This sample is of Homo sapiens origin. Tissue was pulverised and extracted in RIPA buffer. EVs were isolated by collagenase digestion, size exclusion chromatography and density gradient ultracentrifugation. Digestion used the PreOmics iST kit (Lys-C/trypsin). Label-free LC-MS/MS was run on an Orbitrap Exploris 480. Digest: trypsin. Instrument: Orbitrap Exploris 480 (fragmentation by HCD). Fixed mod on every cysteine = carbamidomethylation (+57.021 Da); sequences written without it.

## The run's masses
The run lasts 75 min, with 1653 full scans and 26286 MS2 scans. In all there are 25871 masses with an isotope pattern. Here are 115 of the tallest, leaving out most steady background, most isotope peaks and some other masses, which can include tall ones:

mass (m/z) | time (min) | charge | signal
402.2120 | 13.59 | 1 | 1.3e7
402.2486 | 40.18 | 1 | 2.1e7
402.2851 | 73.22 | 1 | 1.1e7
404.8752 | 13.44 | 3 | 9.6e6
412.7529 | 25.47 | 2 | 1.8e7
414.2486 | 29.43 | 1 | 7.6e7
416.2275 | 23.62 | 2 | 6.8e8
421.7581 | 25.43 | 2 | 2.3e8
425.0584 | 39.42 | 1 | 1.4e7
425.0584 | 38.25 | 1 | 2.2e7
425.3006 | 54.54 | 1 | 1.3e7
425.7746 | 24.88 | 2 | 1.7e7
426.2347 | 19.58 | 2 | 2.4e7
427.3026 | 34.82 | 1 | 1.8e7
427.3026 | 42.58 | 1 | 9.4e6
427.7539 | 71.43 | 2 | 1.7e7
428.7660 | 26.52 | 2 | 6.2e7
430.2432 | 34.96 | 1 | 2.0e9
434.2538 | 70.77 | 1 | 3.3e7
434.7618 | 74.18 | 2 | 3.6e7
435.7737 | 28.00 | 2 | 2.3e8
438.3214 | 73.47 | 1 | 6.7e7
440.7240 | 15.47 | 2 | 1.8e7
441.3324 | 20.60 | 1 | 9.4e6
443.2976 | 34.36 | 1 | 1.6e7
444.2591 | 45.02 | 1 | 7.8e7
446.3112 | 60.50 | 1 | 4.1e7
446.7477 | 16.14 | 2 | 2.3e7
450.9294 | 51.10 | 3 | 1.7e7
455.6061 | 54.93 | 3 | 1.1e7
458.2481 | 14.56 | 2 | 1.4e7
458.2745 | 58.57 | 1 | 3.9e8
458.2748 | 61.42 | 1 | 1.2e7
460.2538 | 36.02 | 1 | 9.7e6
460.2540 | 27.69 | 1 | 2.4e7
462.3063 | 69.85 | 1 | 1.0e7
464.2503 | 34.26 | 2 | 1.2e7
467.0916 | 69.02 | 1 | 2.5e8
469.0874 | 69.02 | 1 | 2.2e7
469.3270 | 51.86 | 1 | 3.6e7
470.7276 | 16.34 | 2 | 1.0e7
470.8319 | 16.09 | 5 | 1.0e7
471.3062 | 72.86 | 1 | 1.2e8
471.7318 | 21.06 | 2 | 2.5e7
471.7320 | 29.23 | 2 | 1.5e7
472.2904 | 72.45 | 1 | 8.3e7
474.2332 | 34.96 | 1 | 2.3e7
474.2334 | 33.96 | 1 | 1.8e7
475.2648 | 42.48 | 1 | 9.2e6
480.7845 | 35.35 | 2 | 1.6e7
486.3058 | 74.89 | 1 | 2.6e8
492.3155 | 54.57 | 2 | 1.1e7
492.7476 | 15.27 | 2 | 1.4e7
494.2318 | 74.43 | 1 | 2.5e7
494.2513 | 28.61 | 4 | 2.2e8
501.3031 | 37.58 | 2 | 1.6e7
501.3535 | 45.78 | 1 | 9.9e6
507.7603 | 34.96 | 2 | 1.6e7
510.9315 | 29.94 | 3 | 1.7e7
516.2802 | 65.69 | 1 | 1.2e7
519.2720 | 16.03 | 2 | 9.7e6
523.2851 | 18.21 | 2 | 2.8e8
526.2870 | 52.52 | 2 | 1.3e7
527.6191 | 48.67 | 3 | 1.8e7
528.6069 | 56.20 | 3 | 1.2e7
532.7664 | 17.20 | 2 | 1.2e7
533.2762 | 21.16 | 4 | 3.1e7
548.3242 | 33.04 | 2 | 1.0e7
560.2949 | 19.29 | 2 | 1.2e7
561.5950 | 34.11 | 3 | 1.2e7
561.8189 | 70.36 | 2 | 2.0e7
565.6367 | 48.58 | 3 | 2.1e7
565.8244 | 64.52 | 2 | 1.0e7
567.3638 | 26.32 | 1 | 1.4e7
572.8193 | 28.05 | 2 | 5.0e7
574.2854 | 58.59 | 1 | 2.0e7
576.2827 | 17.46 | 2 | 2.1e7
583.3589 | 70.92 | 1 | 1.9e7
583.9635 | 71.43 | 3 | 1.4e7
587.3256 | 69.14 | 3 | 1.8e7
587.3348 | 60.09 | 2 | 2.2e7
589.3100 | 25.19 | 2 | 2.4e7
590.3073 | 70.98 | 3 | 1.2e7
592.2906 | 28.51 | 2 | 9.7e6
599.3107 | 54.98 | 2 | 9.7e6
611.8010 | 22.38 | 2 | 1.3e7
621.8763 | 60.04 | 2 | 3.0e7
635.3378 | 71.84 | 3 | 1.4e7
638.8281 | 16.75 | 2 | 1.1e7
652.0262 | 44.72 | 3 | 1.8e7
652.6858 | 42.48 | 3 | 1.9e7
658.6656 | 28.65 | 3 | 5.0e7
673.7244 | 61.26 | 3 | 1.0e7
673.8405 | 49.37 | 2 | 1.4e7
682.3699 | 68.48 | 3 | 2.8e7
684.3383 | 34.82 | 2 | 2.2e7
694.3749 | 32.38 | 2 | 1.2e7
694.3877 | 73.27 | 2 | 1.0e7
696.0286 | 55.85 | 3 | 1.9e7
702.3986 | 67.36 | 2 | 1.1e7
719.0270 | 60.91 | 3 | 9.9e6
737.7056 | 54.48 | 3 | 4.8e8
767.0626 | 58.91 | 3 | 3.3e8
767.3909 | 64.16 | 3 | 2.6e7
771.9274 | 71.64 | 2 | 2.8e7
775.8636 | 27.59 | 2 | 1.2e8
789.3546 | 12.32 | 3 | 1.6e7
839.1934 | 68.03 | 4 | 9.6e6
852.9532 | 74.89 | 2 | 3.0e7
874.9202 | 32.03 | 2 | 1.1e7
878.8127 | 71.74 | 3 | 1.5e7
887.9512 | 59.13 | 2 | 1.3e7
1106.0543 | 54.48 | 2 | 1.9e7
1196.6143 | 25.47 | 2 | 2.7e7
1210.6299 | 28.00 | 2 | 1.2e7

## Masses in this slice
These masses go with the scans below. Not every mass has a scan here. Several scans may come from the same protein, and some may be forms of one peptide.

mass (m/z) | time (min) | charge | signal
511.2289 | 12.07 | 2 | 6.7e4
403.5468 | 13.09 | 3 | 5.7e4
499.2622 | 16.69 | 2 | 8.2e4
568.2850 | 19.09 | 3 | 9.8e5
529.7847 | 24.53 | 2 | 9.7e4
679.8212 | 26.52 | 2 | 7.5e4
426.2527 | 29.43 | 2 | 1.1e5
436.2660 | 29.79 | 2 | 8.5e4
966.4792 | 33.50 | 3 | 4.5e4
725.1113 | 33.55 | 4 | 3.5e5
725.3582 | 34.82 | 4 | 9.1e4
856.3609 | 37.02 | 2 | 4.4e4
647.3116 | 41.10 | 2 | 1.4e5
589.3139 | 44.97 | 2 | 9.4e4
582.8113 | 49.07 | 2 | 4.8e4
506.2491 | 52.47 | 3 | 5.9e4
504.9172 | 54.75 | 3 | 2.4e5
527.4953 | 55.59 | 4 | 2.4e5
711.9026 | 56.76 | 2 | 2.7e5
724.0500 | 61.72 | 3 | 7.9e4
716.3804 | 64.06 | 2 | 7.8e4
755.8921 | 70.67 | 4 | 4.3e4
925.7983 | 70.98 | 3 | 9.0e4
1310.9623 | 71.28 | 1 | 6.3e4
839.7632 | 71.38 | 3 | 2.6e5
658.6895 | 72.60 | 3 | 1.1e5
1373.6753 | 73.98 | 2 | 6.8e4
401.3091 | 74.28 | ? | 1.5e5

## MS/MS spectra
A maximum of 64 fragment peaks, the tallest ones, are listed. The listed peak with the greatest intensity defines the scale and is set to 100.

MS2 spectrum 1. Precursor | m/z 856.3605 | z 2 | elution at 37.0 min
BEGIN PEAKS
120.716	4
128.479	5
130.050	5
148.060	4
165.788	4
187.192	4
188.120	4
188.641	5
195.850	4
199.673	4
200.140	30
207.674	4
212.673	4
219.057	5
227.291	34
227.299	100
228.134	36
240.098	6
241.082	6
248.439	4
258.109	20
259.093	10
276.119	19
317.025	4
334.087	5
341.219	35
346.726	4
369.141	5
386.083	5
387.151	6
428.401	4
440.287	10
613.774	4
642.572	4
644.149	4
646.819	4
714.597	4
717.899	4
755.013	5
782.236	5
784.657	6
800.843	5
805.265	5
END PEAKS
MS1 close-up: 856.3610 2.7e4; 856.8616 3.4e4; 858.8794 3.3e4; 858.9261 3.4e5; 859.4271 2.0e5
Putative IDs:
1) NILVSDM[+15.9949]EM[+15.9949]NEQQE: 90%
From: C-type mannose receptor 2 (MRC2, Q9UBG0)
Ions assigned: 228.134: b2+; 341.219: b3+; 200.140: a2+; 258.109: y2-H2O+; 276.119: y2+; 259.093: y2-NH3+; 440.287: b4+; 387.151: y3-NH3+; 130.050: y1-H2O+; 148.060: y1+

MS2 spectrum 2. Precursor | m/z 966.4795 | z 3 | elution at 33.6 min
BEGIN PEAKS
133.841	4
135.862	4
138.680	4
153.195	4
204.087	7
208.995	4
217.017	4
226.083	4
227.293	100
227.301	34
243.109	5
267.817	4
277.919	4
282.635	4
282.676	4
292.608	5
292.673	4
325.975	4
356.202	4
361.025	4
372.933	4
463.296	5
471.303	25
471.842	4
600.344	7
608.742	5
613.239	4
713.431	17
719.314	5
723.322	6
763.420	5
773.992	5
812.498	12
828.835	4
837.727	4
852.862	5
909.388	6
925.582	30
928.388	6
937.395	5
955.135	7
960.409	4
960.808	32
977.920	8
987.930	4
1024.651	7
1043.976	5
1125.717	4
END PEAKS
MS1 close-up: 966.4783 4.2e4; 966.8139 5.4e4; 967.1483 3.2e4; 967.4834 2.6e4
Putative IDs:
1) QNPSTREAEEETTNDNGVLVLEPARK: 90%
From: Cell surface glycoprotein MUC18 (MCAM, P43121)
Ions assigned: 960.808: precursor-NH3+++; 925.582: y8+; 471.303: y4+; 713.431: y6+; 812.498: y7+; 977.920: b18-H2O++; 1024.651: y9+; 600.344: y5+; 928.388: b17-H2O++; 243.109: b2+; 937.395: b17++; 763.420: y14++; 463.296: y8++; 226.083: b2-NH3+

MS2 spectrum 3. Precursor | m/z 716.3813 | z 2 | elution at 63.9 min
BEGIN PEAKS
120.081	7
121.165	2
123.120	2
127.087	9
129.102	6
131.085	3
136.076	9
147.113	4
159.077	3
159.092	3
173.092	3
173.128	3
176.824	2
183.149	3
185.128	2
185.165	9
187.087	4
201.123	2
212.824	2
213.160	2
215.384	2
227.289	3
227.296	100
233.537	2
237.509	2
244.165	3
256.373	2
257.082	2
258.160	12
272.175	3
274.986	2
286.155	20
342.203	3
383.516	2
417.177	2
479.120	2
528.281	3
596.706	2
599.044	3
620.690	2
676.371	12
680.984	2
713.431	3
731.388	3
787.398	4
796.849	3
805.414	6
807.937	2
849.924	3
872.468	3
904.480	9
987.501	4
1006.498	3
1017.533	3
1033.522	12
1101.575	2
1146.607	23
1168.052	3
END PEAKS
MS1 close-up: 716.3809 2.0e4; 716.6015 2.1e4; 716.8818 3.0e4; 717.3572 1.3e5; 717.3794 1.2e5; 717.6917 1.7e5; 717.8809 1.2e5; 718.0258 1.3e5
Putative IDs:
1) VWLEVEP[+15.9949]VGM[+15.9949]LK: 70%
From: Cell surface glycoprotein MUC18 (MCAM, P43121), if the peptide is right
Ions assigned: 1146.607: y10+; 286.155: b2+; 676.371: y6+; 258.160: a2+; 1033.522: y9+; 904.480: y8+; 805.414: y7+; 129.102: y1-H2O+; 147.113: y1+; 787.398: y7-H2O+; 528.281: b4+; 159.092: Imm-W; 342.203: internal LEV; 417.177: internal P[+15.9949]VGM[+15.9949]

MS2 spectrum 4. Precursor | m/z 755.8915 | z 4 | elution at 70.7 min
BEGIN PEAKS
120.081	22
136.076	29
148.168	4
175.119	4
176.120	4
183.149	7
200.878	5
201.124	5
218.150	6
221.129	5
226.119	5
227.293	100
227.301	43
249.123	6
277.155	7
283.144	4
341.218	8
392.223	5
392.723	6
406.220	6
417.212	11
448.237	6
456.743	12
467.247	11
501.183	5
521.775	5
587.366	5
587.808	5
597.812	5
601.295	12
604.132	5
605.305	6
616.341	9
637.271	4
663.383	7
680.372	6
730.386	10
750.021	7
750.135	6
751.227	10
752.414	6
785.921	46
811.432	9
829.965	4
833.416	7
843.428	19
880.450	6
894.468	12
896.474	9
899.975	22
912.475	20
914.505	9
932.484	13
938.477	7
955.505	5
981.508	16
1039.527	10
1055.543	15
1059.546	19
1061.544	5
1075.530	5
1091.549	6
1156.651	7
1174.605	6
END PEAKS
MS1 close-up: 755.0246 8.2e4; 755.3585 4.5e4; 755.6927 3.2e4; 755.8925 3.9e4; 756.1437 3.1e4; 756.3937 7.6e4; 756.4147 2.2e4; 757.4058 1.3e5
Putative IDs:
1) SDRIEPLTFYLDPQW[+3.9949]QLALNPSERK: 35%
From: Ectonucleotide pyrophosphatase/phosphodiesterase family member 1 (ENPP1, P22413), if the peptide is right
Ions assigned: 785.921: y13++; 136.076: Imm-Y; 120.081: Imm-F; 899.975: y15++; 912.475: b8+; 1059.546: b9+; 843.428: y14++; 981.508: y16++; 601.295: b5+; 456.743: b8++; 894.468: b8-H2O+; 730.386: y6+; 811.432: b7+; 914.505: y8+; 616.341: y5+; 406.220: b7++

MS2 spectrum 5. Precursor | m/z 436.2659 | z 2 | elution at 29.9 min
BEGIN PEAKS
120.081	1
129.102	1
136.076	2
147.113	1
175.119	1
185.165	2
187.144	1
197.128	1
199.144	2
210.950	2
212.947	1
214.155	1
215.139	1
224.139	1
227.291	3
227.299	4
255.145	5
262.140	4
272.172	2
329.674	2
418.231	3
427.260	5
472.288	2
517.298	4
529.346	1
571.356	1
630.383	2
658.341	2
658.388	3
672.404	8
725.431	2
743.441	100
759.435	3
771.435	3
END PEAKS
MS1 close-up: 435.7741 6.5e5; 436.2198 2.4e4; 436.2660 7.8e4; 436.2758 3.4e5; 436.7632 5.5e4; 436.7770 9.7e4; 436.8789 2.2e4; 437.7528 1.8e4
Putative IDs:
1) QLIVGVN[+0.9840]K: 90%
From: Elongation factor 1-alpha 1 (EEF1A1, P68104) (or a close relative)
Ions assigned: 427.260: precursor-H2O++; 262.140: y2+; 517.298: y5+; 418.231: y4+; 630.383: y6+; 214.155: a2+; 224.139: b2-H2O+; 147.113: y1+; 129.102: y1-H2O+

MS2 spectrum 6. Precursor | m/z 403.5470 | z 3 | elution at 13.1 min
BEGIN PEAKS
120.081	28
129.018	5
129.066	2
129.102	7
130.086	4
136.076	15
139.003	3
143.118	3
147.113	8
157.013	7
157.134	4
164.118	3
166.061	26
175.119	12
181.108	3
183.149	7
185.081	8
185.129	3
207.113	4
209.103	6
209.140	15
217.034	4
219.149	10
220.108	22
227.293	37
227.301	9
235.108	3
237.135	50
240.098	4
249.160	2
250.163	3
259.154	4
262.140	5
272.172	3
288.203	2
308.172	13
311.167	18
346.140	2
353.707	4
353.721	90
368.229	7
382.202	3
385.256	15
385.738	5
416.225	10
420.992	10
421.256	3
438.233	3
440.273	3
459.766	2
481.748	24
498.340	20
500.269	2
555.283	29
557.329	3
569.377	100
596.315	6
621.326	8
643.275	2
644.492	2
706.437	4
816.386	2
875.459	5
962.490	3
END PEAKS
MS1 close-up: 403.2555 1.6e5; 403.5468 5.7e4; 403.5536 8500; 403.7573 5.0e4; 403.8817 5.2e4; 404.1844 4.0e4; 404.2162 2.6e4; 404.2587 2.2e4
Putative IDs:
1) VFSSERLQDK: 99%
From: C-type mannose receptor 2 (MRC2, Q9UBG0)
Ions assigned: 555.283: y9++; 120.081: Imm-F; 481.748: y8++; 219.149: a2+; 147.113: y1+; 129.102: y1-H2O+; 875.459: y7+; 262.140: y2+; 130.086: y1-NH3+; 438.233: y7++; 962.490: y8+
Likely also present: VHAIPLR/2 at m/z 403.26, with 175.119: y1+; 237.135: b2+; 288.203: y2+; 308.172: b3+; 385.256: y3+; 421.256: b4+; 498.340: y4+; 569.377: y5+; 706.437: y6+

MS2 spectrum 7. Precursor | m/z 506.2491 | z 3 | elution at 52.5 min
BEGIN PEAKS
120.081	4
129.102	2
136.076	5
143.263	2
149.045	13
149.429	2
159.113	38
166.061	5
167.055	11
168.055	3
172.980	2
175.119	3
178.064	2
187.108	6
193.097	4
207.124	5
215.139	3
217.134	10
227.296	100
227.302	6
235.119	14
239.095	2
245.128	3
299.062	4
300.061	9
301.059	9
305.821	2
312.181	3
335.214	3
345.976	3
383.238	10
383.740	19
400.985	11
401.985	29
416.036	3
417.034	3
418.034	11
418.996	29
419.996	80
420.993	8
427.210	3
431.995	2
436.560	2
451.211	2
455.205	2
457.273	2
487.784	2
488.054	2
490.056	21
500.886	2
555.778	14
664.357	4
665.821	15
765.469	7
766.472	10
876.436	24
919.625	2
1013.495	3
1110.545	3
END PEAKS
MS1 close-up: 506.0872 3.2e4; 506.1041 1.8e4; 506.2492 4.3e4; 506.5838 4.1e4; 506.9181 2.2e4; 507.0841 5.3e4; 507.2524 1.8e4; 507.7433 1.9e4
Putative IDs:
1) SVGYPHPDW[+3.9949]IWR: 35%
2) SVGYPHPDWIW[+3.9949]R: 35%
Same sequence; the site is what is uncertain.
From: Neuroplastin (NPTN, Q9Y639), if the peptide is right
Ions assigned (first sequence): 159.113: a2+; 876.436: y6+; 665.821: y10++; 555.778: y8++; 187.108: b2+; 136.076: Imm-Y; 664.357: y4+; 1013.495: y7+; 175.119: y1+; 1110.545: y8+

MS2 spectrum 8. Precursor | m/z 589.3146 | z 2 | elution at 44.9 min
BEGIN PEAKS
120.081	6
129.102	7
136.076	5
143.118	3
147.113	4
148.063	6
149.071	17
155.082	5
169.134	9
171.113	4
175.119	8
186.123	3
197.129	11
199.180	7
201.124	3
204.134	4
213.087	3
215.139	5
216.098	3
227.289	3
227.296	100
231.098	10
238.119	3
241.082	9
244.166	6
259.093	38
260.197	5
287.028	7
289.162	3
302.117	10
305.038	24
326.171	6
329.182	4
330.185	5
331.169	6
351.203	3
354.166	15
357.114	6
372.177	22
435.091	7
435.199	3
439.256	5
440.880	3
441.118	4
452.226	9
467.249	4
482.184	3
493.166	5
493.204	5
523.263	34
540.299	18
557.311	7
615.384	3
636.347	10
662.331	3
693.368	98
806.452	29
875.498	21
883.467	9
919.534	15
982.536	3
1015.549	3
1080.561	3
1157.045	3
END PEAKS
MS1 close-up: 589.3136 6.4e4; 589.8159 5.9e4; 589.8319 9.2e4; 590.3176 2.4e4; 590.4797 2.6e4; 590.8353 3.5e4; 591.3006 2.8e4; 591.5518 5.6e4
Putative IDs:
1) EELIGIAYNR: 99%
From: Fermitin family homolog 2 (FERMT2, Q96AC1)
Ions assigned: 693.368: y6+; 259.093: b2+; 523.263: y4+; 806.452: y7+; 372.177: b3+; 919.534: y8+; 354.166: b3-H2O+; 231.098: a2+; 636.347: y5+; 241.082: b2-H2O+; 452.226: y3+; 175.119: y1+; 136.076: Imm-Y; 171.113: internal IG; 467.249: b4-H2O+; 289.162: y2+; 143.118: internal IG-CO; 435.199: y3-NH3+

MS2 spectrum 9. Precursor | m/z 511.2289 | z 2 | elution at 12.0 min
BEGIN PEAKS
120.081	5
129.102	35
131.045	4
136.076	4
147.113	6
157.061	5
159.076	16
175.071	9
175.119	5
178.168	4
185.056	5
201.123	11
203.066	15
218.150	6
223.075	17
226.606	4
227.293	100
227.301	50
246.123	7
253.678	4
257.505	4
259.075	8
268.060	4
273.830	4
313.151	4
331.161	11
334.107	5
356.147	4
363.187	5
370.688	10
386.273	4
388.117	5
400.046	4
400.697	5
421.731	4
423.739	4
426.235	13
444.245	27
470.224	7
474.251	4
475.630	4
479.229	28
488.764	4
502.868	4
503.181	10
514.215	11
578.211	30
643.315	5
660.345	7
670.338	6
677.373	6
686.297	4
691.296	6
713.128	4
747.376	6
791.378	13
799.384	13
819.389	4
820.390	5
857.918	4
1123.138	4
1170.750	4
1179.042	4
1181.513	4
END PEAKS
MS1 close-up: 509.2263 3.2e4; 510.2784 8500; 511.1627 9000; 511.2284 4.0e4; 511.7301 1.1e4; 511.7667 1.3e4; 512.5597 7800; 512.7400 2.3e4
Putative IDs:
1) SDKLPEEM[+15.9949]G: 99%
From: Cell surface glycoprotein MUC18 (MCAM, P43121)
Ions assigned: 578.211: y5+; 479.229: precursor-CH4SO++; 444.245: b4+; 223.075: y2+; 159.076: y2-CH4SO+; 203.066: b2+; 799.384: b7+; 426.235: b4-H2O+; 514.215: y5-CH4SO+; 331.161: b3+; 503.181: internal PEEM[+15.9949]; 175.071: a2+; 670.338: b6+; 691.296: y6+; 334.107: y3-H2O+; 185.056: b2-H2O+; 820.390: y7+ M+1; 819.389: y7+; 356.147: internal PEE; 313.151: b3-H2O+

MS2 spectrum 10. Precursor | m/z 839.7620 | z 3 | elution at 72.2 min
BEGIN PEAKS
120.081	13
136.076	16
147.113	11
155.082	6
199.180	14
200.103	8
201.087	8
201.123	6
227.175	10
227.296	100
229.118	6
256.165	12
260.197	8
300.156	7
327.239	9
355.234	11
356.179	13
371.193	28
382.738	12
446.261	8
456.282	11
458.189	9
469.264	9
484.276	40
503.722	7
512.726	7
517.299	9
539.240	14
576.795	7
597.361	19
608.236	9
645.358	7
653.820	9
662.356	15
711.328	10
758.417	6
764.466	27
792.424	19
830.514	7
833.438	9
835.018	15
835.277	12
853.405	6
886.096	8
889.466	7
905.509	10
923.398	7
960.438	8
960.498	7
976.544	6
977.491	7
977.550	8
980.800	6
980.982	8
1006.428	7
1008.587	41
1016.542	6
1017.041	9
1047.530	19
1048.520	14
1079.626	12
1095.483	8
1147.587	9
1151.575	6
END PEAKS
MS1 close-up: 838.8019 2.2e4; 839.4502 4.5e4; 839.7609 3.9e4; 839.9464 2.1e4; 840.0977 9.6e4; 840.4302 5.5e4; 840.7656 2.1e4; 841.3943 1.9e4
Putative IDs:
1) PAYEM[+15.9949]PAFTAELTAPFPPVGAPVK: 80%
2) P[+15.9949]AYEMPAFTAELTAPFPPVGAPVK: 10%
Same sequence; the site is what is uncertain.
From: Collagen alpha-1(VIII) chain (COL8A1, P27658)
Ions assigned (first sequence): 1008.587: y10+; 764.466: y8+; 136.076: Imm-Y; 120.081: Imm-F; 1079.626: y11+; 382.738: y8++; 147.113: y1+; 608.236: b5+; 1095.483: b10+; 923.398: b8+; 1006.428: b9-H2O+

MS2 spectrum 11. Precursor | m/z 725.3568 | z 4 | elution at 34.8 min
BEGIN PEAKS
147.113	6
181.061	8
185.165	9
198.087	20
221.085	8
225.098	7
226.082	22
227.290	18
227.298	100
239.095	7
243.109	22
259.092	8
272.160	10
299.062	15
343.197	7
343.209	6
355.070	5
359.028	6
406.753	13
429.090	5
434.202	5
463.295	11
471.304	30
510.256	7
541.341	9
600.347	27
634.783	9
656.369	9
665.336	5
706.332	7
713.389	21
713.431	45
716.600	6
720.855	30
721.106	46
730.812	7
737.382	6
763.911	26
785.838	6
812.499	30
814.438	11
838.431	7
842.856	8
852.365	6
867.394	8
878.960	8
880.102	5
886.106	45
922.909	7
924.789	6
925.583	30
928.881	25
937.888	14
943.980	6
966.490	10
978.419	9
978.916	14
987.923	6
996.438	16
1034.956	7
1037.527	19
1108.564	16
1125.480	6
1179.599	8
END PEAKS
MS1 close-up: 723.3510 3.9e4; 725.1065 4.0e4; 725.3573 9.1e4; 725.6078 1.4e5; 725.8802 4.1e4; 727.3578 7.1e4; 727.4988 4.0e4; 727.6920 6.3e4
Compared with scan 2, this peptide measures about 0.98 Da heavier. Recurring here: that scan's b2+, y4+, y5+, y6+, y7+, y8+ and y8++. Moved by the same mass, divided by the ion's charge: that scan's b17++ to 937.888, y14++ to 763.911.
Putative IDs:
1) QNPSTREAEEETTNDN[+0.9840]GVLVLEPARK: 90%
From: Cell surface glycoprotein MUC18 (MCAM, P43121)
Ions assigned: 721.106: precursor-NH3++++; 713.431: y6+; 886.106: y24+++; 925.583: y8+; 812.499: y7+; 471.304: y4+; 720.855: precursor-H2O++++; 600.347: y5+; 763.911: y14++; 928.881: b17-H2O++; 243.109: b2+; 226.082: b2-NH3+; 713.389: y13++; 996.438: b9-NH3+; 937.888: b17++; 978.916: b18-NH3++; 406.753: y7++; 463.295: y8++; 814.438: y15++; 541.341: y10++; 656.369: y12++; 978.419: b18-H2O++; 867.394: b8-NH3+; 878.960: y16++; 259.092: internal EE; 842.856: b15-H2O++; 1034.956: b19-H2O++; 225.098: b2-H2O+; 147.113: y1+; 1125.480: b10-NH3+; 785.838: b14-NH3++; 434.202: b8-NH3++

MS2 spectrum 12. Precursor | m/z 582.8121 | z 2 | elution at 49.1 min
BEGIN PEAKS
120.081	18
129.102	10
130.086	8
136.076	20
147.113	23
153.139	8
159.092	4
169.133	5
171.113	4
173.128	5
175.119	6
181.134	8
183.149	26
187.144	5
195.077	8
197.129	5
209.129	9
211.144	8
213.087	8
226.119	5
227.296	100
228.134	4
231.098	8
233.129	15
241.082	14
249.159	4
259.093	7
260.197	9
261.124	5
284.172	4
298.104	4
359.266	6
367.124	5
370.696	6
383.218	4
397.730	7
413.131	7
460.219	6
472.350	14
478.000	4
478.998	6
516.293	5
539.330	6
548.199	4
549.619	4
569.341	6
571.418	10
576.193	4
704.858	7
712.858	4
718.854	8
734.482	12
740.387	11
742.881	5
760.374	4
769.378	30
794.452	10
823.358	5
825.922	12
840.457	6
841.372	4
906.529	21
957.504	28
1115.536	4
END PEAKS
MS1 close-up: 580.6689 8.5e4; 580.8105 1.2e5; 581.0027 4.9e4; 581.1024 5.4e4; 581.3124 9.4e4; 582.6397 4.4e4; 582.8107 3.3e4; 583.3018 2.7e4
Putative IDs:
1) EEGDYVLVLK: 99%
From: Malectin (MLEC, Q14165)
Ions assigned: 147.113: y1+; 906.529: y8+; 136.076: Imm-Y; 472.350: y4+; 241.082: b2-H2O+; 734.482: y6+; 571.418: y5+; 129.102: y1-H2O+; 260.197: y2+; 130.086: y1-NH3+; 231.098: a2+; 259.093: b2+; 413.131: b4-H2O+; 359.266: y3+; 576.193: b5-H2O+; 298.104: b3-H2O+

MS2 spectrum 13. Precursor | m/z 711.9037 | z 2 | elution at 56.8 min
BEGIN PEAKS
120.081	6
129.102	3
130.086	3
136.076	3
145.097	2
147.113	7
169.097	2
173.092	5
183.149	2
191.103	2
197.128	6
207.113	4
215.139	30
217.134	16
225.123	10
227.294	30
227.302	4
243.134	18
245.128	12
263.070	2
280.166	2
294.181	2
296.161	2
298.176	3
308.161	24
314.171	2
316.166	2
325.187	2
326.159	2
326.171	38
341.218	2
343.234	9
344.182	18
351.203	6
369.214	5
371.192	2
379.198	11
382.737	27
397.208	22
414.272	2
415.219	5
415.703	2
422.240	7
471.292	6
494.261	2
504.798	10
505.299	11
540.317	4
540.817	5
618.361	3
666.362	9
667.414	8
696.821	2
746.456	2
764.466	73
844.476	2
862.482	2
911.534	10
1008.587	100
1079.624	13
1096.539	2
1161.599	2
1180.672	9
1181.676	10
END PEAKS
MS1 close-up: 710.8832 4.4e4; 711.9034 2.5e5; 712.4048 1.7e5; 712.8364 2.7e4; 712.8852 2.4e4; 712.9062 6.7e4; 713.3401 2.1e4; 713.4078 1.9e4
Putative IDs:
1) ELTAPFPPVGAPVK: 99%
From: Collagen alpha-1(VIII) chain (COL8A1, P27658)
Ions assigned: 1008.587: y10+; 764.466: y8+; 326.171: b3-H2O+; 215.139: a2+; 382.737: y8++; 397.208: b4-H2O+; 344.182: b3+; 243.134: b2+; 217.134: internal PF-CO; 1079.624: y11+; 245.128: internal PF; 505.299: y10++ M+1; 225.123: b2-H2O+; 911.534: y9+; 504.798: y10++; 1181.676: y12+ M+1; 1180.672: y12+; 343.234: y3+; 667.414: y7+; 422.240: internal PPVGA; 147.113: y1+; 471.292: y5+; 351.203: internal PPVG; 120.081: Imm-F; 197.128: internal PV; 415.219: b4+; 173.092: internal TA; 540.817: y11++ M+1; 540.317: y11++; 130.086: y1-NH3+; 129.102: y1-H2O+; 316.166: internal APF; 414.272: y4+; 494.261: b5-H2O+; 294.181: internal PPV; 145.097: internal TA-CO; 325.187: internal PVGA; 169.097: internal AP

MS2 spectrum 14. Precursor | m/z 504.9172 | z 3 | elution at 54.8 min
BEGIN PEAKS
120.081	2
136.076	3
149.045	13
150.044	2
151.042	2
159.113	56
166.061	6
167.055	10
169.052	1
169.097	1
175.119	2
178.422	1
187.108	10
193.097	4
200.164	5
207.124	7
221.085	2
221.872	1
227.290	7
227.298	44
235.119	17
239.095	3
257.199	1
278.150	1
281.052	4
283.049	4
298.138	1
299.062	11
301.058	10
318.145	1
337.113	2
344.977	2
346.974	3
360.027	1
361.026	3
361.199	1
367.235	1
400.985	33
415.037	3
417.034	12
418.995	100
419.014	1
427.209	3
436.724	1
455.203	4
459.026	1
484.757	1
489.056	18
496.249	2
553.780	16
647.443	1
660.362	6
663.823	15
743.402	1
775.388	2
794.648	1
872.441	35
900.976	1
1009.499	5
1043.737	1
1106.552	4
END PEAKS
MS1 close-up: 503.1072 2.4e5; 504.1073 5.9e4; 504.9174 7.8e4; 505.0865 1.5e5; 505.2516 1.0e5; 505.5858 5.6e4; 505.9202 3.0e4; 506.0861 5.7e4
Putative IDs:
1) SVGYPHPDWIWR: 99%
From: Neuroplastin (NPTN, Q9Y639)
Ions assigned: 159.113: a2+; 872.441: y6+; 553.780: y8++; 663.823: y10++; 187.108: b2+; 660.362: y4+; 1009.499: y7+; 455.203: internal GYPH; 1106.552: y8+; 136.076: Imm-Y; 496.249: y7-H2O++; 175.119: y1+; 775.388: y5+; 318.145: internal GYP; 436.724: y6++; 361.199: y2+; 169.097: b2-H2O+

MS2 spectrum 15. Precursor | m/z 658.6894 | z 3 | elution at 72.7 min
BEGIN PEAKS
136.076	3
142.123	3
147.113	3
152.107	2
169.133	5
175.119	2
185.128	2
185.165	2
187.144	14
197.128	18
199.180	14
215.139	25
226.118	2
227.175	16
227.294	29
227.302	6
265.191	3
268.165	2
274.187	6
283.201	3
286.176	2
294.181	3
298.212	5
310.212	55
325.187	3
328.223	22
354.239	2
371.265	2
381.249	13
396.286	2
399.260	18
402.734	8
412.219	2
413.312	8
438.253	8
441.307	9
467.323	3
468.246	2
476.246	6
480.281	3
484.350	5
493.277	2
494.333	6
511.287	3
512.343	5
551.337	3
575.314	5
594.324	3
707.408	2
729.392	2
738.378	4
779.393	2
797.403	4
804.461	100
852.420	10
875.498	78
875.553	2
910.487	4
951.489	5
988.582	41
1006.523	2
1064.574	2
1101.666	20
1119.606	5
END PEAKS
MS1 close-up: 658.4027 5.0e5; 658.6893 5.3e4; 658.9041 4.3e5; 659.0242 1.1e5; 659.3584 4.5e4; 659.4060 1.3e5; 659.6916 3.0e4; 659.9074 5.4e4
Putative IDs:
1) LLSEPQELLVNYVSDVR: 90%
From: Cell surface glycoprotein MUC18 (MCAM, P43121)
Ions assigned: 227.175: b2+; 199.180: a2+; 852.420: y7+; 476.246: y4+; 274.187: y2+; 575.314: y5+; 951.489: y8+; 738.378: y6+; 797.403: b7+; 910.487: b8+; 136.076: Imm-Y; 175.119: y1+; 779.393: b7-H2O+; 1064.574: y9+

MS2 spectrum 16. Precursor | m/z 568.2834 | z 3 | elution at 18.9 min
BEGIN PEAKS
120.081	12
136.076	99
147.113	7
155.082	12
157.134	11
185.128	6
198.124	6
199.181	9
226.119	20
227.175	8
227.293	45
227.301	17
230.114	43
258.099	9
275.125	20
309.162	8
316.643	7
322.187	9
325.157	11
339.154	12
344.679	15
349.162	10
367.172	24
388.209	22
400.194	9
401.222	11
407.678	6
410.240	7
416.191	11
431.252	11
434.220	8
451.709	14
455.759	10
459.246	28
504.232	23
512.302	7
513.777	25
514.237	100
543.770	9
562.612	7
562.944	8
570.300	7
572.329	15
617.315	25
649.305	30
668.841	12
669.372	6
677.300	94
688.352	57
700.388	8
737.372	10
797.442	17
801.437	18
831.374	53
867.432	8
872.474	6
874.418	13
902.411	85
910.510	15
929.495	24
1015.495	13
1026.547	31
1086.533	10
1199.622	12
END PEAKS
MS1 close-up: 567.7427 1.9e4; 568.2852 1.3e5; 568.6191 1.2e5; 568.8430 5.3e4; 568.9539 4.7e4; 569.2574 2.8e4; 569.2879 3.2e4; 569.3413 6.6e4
Putative IDs:
1) ANCKLTICPQVENR: 60%
From: Protein-arginine deiminase type-1 (PADI1, Q9ULC6), if the peptide is right
Ions assigned: 688.352: b6+; 801.437: b7+; 344.679: b6++; 401.222: b7++; 400.194: y3-H2O+; 562.944: precursor-NH3+++ M+1; 562.612: precursor-NH3+++

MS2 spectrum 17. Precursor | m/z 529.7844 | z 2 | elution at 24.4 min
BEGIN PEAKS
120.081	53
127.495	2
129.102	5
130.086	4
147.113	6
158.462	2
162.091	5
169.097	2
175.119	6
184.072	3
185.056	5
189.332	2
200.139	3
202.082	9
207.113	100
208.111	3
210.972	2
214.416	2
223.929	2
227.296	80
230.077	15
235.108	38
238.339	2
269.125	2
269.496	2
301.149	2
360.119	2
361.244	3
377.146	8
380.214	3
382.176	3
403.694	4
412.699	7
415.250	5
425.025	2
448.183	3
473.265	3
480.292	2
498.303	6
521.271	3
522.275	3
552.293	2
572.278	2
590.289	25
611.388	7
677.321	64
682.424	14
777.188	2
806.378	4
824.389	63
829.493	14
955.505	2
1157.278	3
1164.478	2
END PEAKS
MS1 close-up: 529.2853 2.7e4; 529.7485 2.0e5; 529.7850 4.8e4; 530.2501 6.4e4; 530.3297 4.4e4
Putative IDs:
1) NDFAIHTLK: 99%
From: T-cell immunomodulatory protein (ITFG1, Q8TB96)
Ions assigned: 120.081: Imm-F; 230.077: b2+; 829.493: y7+; 682.424: y6+; 202.082: a2+; 377.146: b3+; 611.388: y5+; 498.303: y4+; 147.113: y1+; 415.250: y7++; 129.102: y1-H2O+; 130.086: y1-NH3+; 361.244: y3+; 521.271: precursor-NH3++; 448.183: b4+; 480.292: y4-H2O+; 360.119: b3-NH3+

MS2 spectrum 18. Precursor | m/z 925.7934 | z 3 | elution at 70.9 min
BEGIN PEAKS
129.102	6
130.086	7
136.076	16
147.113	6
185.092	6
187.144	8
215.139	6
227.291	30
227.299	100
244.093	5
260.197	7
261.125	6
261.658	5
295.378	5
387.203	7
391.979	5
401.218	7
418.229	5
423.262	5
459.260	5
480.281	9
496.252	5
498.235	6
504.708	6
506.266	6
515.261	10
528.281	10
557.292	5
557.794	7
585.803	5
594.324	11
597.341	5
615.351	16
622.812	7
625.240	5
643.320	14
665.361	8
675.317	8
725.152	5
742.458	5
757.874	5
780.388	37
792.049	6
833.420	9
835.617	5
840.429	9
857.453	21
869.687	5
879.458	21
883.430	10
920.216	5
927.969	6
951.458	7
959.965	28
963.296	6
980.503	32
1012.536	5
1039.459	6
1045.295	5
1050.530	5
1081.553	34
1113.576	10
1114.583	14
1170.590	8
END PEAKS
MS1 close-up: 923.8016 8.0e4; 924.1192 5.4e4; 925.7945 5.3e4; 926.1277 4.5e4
Putative IDs:
1) ITPFGVNQPGPYIM[+15.9949]YTTVDANGYLK: 99%
From: T-cell immunomodulatory protein (ITFG1, Q8TB96)
Ions assigned: 780.388: y7+; 1081.553: y10+; 980.503: y9+; 959.965: y17++; 857.453: b8+; 879.458: y8+; 615.351: b6+; 136.076: Imm-Y; 643.320: internal PFGVNQ; 594.324: y5+; 528.281: internal PGPYI; 515.261: internal PFGVN; 840.429: b8-NH3+; 480.281: y4+; 187.144: a2+; 665.361: y6+; 675.317: internal PGPYIM[+15.9949]; 401.218: internal PFGV; 260.197: y2+; 130.086: y1-NH3+; 622.812: y11++; 951.458: y17-NH3++; 215.139: b2+; 927.969: y17-CH4SO++; 147.113: y1+; 129.102: y1-H2O+; 261.125: internal PY; 459.260: b4+; 597.341: b6-H2O+; 423.262: y3+

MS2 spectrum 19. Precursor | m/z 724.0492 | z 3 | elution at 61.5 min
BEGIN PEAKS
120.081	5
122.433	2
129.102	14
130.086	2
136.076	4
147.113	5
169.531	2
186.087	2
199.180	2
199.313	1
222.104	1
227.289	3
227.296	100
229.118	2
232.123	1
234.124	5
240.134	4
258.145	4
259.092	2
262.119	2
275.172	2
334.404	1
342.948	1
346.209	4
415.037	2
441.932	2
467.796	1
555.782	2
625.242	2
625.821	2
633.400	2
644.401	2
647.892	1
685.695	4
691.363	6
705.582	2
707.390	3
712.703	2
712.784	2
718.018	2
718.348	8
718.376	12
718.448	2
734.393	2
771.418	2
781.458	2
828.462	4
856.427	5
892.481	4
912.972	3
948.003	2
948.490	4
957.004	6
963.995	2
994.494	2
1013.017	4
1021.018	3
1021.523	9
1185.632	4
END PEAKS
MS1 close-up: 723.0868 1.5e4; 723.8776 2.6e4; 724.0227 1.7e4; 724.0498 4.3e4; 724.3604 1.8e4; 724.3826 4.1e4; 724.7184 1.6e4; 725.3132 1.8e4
Putative IDs:
1) KEEELQAALARLDDEIAQK: 99%
From: Myosin-11 (MYH11, P35749)
Ions assigned: 129.102: y1-H2O+; 718.376: precursor-NH3+++; 1021.523: y18++; 957.004: y17++; 147.113: y1+; 856.427: b15++; 258.145: b2+; 240.134: b2-H2O+; 948.490: b17++; 346.209: y3+; 892.481: y16++; 1013.017: y18-NH3++; 707.390: y13++; 912.972: b16++; 130.086: y1-NH3+; 771.418: y14++; 948.003: y17-H2O++; 734.393: b13++; 275.172: y2+

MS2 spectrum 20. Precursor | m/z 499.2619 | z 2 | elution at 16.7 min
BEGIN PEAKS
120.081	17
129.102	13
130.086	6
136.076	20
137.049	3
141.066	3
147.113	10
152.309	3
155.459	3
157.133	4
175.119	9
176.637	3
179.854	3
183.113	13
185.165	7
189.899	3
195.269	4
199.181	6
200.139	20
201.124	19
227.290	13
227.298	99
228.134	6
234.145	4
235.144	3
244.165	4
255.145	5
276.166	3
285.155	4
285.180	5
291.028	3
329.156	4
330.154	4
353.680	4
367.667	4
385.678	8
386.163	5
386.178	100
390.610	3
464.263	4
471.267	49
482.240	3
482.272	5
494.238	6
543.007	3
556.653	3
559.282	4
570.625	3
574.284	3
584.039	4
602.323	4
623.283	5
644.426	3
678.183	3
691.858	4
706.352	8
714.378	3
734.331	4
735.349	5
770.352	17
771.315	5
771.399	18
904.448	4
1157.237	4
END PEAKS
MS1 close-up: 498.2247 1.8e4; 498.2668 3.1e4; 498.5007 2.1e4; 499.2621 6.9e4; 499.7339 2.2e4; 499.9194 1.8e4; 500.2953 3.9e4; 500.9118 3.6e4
Putative IDs: not identified

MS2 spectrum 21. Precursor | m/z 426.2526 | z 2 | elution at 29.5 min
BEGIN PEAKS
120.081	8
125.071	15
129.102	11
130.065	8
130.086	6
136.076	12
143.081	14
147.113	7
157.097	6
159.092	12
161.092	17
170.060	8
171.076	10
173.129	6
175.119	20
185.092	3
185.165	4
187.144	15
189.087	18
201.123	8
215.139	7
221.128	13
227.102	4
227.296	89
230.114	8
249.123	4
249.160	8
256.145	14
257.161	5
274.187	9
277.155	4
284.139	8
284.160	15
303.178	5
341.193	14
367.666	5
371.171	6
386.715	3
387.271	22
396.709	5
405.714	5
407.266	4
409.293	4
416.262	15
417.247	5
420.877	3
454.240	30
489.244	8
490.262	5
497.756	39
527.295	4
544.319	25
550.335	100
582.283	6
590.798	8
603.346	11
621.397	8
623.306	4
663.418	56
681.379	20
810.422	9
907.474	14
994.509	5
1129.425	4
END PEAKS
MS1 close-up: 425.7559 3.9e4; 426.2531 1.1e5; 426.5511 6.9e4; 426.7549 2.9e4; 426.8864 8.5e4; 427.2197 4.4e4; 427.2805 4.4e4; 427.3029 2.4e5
Putative IDs:
1) STIYLVR: 99%
From: T-cell immunomodulatory protein (ITFG1, Q8TB96)
Ions assigned: 550.335: y4+; 663.418: y5+; 387.271: y3+; 175.119: y1+; 189.087: b2+; 161.092: a2+; 284.160: b3-H2O+; 136.076: Imm-Y; 171.076: b2-H2O+; 274.187: y2+; 257.161: y2-NH3+; 417.247: precursor-H2O++

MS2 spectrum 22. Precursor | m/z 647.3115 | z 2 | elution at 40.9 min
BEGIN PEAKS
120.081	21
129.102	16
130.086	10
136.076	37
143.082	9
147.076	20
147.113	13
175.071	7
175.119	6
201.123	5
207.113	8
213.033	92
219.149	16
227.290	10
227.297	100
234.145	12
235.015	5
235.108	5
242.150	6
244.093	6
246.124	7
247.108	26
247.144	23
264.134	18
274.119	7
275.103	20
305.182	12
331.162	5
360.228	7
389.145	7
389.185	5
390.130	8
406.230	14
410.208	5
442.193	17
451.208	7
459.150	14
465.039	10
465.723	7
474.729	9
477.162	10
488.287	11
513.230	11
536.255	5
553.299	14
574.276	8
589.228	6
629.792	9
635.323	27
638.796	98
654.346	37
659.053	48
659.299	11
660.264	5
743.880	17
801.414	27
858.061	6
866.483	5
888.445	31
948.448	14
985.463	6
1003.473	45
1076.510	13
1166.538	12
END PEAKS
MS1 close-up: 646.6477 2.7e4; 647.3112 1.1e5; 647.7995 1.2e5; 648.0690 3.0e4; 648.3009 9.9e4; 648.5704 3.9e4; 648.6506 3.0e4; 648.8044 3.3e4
Putative IDs:
1) VFLQM[+15.9949]PSEQAAG: 90%
From: Collagen alpha-1(VIII) chain (COL8A1, P27658)
Ions assigned: 638.796: precursor-NH3++; 635.323: b5+; 247.144: b2+; 120.081: Imm-F; 147.076: y2+; 442.193: internal PSEQ; 219.149: a2+; 948.448: b8+; 1076.510: b9+; 513.230: internal PSEQA; 488.287: b4+; 659.299: y7+; 360.228: b3+; 389.185: internal LQM[+15.9949]; 536.255: internal FLQM[+15.9949]

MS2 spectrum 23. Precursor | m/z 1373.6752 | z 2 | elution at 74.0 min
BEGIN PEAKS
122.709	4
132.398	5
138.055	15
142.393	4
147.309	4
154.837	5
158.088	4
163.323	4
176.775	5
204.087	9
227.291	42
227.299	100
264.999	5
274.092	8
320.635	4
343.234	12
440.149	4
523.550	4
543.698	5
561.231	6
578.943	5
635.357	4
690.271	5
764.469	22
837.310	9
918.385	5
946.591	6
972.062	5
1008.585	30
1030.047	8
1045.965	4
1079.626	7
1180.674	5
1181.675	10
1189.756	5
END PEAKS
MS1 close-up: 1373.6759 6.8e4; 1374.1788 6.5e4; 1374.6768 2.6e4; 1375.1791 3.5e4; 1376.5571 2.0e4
Against scan 13, the neutral mass is about 1323.54 Da heavier. Shared peaks include that scan's y3+, y8+, y10+, y11+ and y12+.
Putative IDs:
1) N[+0.9840]GGPAYEM[+15.9949]PAFTAELTAPFPPVGAPVK: 80%
From: Collagen alpha-1(VIII) chain (COL8A1, P27658), if the peptide is right
Ions assigned: 1008.585: y10+; 764.469: y8+; 343.234: y3+; 837.310: b8+; 1079.626: y11+; 561.231: b6+; 690.271: b7+; 1180.674: y12+; 440.149: internal YEM[+15.9949]

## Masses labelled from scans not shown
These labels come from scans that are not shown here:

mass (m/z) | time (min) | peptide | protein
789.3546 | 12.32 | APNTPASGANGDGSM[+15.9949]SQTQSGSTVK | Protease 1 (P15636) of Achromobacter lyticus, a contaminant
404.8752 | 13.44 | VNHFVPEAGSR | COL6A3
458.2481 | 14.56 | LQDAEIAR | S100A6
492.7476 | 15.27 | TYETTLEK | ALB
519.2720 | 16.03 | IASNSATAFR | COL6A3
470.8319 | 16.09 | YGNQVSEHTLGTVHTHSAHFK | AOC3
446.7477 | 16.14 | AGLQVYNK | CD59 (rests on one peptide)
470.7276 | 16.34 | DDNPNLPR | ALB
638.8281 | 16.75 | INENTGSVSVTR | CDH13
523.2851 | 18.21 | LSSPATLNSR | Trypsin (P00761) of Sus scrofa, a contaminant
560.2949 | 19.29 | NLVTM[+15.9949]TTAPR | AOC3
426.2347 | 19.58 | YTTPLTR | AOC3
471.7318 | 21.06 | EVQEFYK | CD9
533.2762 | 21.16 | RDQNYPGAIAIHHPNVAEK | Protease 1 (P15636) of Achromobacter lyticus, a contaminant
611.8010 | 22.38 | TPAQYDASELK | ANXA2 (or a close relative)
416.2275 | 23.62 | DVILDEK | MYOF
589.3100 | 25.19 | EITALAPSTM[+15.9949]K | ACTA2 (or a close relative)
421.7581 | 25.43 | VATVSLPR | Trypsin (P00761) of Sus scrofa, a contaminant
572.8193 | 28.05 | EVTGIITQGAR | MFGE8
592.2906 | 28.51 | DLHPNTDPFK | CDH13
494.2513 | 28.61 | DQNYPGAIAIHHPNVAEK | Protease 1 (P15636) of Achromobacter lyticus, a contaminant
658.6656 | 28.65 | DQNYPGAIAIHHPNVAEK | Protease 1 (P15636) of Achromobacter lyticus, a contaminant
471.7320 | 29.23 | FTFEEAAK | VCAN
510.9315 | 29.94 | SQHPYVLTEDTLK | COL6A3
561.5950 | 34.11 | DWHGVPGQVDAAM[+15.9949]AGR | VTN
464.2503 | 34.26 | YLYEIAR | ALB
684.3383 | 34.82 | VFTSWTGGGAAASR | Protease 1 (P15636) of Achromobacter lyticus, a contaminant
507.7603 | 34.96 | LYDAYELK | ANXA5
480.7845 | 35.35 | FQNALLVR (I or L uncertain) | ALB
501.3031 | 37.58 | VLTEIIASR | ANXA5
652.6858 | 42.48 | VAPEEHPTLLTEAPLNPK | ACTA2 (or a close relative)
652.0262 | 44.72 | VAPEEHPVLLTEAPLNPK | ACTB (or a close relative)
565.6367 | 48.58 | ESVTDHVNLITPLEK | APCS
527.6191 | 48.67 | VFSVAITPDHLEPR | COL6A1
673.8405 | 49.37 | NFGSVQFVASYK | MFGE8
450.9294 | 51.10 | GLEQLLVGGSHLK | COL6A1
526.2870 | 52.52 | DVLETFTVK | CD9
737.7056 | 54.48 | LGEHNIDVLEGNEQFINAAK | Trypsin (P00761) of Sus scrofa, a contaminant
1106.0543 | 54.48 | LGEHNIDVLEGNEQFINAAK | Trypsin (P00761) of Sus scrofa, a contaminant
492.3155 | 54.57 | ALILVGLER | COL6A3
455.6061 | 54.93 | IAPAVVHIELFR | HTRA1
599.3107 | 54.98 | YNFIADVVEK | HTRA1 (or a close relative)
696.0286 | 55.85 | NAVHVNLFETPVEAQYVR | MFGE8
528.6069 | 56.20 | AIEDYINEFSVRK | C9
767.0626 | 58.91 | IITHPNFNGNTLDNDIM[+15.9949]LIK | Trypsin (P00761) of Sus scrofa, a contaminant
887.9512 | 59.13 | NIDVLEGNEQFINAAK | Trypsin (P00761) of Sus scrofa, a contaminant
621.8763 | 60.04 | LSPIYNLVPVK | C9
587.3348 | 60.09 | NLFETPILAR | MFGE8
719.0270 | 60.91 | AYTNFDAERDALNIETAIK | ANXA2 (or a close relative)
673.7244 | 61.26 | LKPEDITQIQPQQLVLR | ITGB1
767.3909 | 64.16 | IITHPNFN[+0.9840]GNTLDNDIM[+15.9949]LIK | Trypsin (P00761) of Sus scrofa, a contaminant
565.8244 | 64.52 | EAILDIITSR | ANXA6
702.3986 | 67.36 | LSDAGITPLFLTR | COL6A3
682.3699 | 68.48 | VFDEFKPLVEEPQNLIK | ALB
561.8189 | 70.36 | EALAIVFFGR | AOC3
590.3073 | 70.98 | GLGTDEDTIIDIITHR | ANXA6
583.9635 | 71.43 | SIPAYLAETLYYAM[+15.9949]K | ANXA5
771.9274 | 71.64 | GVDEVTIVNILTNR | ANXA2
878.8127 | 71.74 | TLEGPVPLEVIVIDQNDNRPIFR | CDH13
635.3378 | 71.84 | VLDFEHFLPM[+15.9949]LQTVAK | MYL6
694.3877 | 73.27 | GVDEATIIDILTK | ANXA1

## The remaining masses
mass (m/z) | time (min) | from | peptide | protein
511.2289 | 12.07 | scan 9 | SDKLPEEM[+15.9949]G | MCAM
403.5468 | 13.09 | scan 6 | VFSSERLQDK | MRC2
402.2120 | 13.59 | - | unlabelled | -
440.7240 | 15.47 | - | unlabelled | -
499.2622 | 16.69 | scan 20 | unlabelled | -
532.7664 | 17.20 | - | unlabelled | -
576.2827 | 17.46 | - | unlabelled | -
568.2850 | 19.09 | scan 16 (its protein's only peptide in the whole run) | ANCKLTICPQVENR (uncertain) | PADI1, if the peptide is right (rests on one peptide)
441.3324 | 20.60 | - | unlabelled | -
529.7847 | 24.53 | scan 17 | NDFAIHTLK | ITFG1
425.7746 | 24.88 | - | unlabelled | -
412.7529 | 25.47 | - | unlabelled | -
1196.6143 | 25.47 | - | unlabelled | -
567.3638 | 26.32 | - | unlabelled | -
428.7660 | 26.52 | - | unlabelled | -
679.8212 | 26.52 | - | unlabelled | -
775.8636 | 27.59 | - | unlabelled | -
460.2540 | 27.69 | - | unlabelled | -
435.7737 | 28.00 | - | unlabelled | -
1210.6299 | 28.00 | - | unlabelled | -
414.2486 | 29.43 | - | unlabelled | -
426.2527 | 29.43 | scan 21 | STIYLVR | ITFG1
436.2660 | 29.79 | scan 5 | QLIVGVN[+0.9840]K | EEF1A1 (or a close relative)
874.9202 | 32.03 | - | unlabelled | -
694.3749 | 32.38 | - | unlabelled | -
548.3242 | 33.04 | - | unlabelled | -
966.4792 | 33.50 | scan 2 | QNPSTREAEEETTNDNGVLVLEPARK | MCAM
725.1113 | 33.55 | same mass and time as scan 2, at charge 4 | QNPSTREAEEETTNDNGVLVLEPARK | MCAM
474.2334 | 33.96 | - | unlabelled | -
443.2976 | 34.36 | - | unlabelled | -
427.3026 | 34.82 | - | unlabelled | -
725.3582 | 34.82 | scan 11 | QNPSTREAEEETTNDN[+0.9840]GVLVLEPARK | MCAM
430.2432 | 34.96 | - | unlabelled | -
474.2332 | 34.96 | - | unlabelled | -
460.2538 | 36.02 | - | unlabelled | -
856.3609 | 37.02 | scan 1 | NILVSDM[+15.9949]EM[+15.9949]NEQQE | MRC2
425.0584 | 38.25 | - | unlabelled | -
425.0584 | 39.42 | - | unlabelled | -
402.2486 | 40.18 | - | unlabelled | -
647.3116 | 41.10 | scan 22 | VFLQM[+15.9949]PSEQAAG | COL8A1
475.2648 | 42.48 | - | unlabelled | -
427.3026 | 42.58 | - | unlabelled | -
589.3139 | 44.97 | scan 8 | EELIGIAYNR | FERMT2
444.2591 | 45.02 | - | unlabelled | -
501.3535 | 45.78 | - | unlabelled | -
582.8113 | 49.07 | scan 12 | EEGDYVLVLK | MLEC
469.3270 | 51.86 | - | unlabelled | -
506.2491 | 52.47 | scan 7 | SVGYPHPDW[+3.9949]IWR (only a guess) | NPTN, if the peptide is right
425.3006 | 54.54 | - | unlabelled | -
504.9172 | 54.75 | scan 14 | SVGYPHPDWIWR | NPTN
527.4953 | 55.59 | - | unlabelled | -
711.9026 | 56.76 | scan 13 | ELTAPFPPVGAPVK | COL8A1
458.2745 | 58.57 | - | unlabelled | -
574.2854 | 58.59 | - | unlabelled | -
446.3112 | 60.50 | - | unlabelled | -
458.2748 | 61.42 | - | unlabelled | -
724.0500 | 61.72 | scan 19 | KEEELQAALARLDDEIAQK | MYH11
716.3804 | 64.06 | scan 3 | VWLEVEP[+15.9949]VGM[+15.9949]LK (uncertain) | MCAM, if the peptide is right
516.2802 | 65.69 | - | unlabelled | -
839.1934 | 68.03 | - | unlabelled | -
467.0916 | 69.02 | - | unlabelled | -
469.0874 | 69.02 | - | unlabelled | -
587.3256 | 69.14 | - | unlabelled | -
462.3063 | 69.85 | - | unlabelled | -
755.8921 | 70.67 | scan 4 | SDRIEPLTFYLDPQW[+3.9949]QLALNPSERK (only a guess) | ENPP1, if the peptide is right
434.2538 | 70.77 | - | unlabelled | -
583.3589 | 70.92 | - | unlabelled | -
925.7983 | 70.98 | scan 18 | ITPFGVNQPGPYIM[+15.9949]YTTVDANGYLK | ITFG1
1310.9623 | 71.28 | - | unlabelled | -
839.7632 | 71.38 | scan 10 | PAYEM[+15.9949]PAFTAELTAPFPPVGAPVK (site uncertain) | COL8A1
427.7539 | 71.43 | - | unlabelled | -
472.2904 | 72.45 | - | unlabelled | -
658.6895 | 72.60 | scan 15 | LLSEPQELLVNYVSDVR | MCAM
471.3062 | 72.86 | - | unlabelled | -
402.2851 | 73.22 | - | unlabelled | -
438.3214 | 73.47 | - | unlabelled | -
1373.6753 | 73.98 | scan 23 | N[+0.9840]GGPAYEM[+15.9949]PAFTAELTAPFPPVGAPVK (uncertain) | COL8A1, if the peptide is right
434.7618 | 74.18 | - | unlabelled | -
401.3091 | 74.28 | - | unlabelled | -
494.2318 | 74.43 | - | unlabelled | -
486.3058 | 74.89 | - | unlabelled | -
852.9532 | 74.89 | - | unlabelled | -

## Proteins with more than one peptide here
- Scans 1 and 6: 2 peptides of C-type mannose receptor 2 (MRC2, Q9UBG0). These scans cover residues 685-694 and 1466-1479 of its 1479 residues.
- Scans 2, 9, 11 and 15: 3 peptides of Cell surface glycoprotein MUC18 (MCAM, P43121). These scans cover residues 287-312, 331-347 and 614-622 of its 646 residues. Scan 3 may belong here too.
- Scans 10, 13 and 22: 3 peptides of Collagen alpha-1(VIII) chain (COL8A1, P27658). These scans cover residues 611-634 and 714-725 of its 744 residues. Scan 23 may belong here too.
- Scans 17, 18 and 21: 3 peptides of T-cell immunomodulatory protein (ITFG1, Q8TB96). These scans cover residues 288-294, 422-430 and 457-481 of its 612 residues.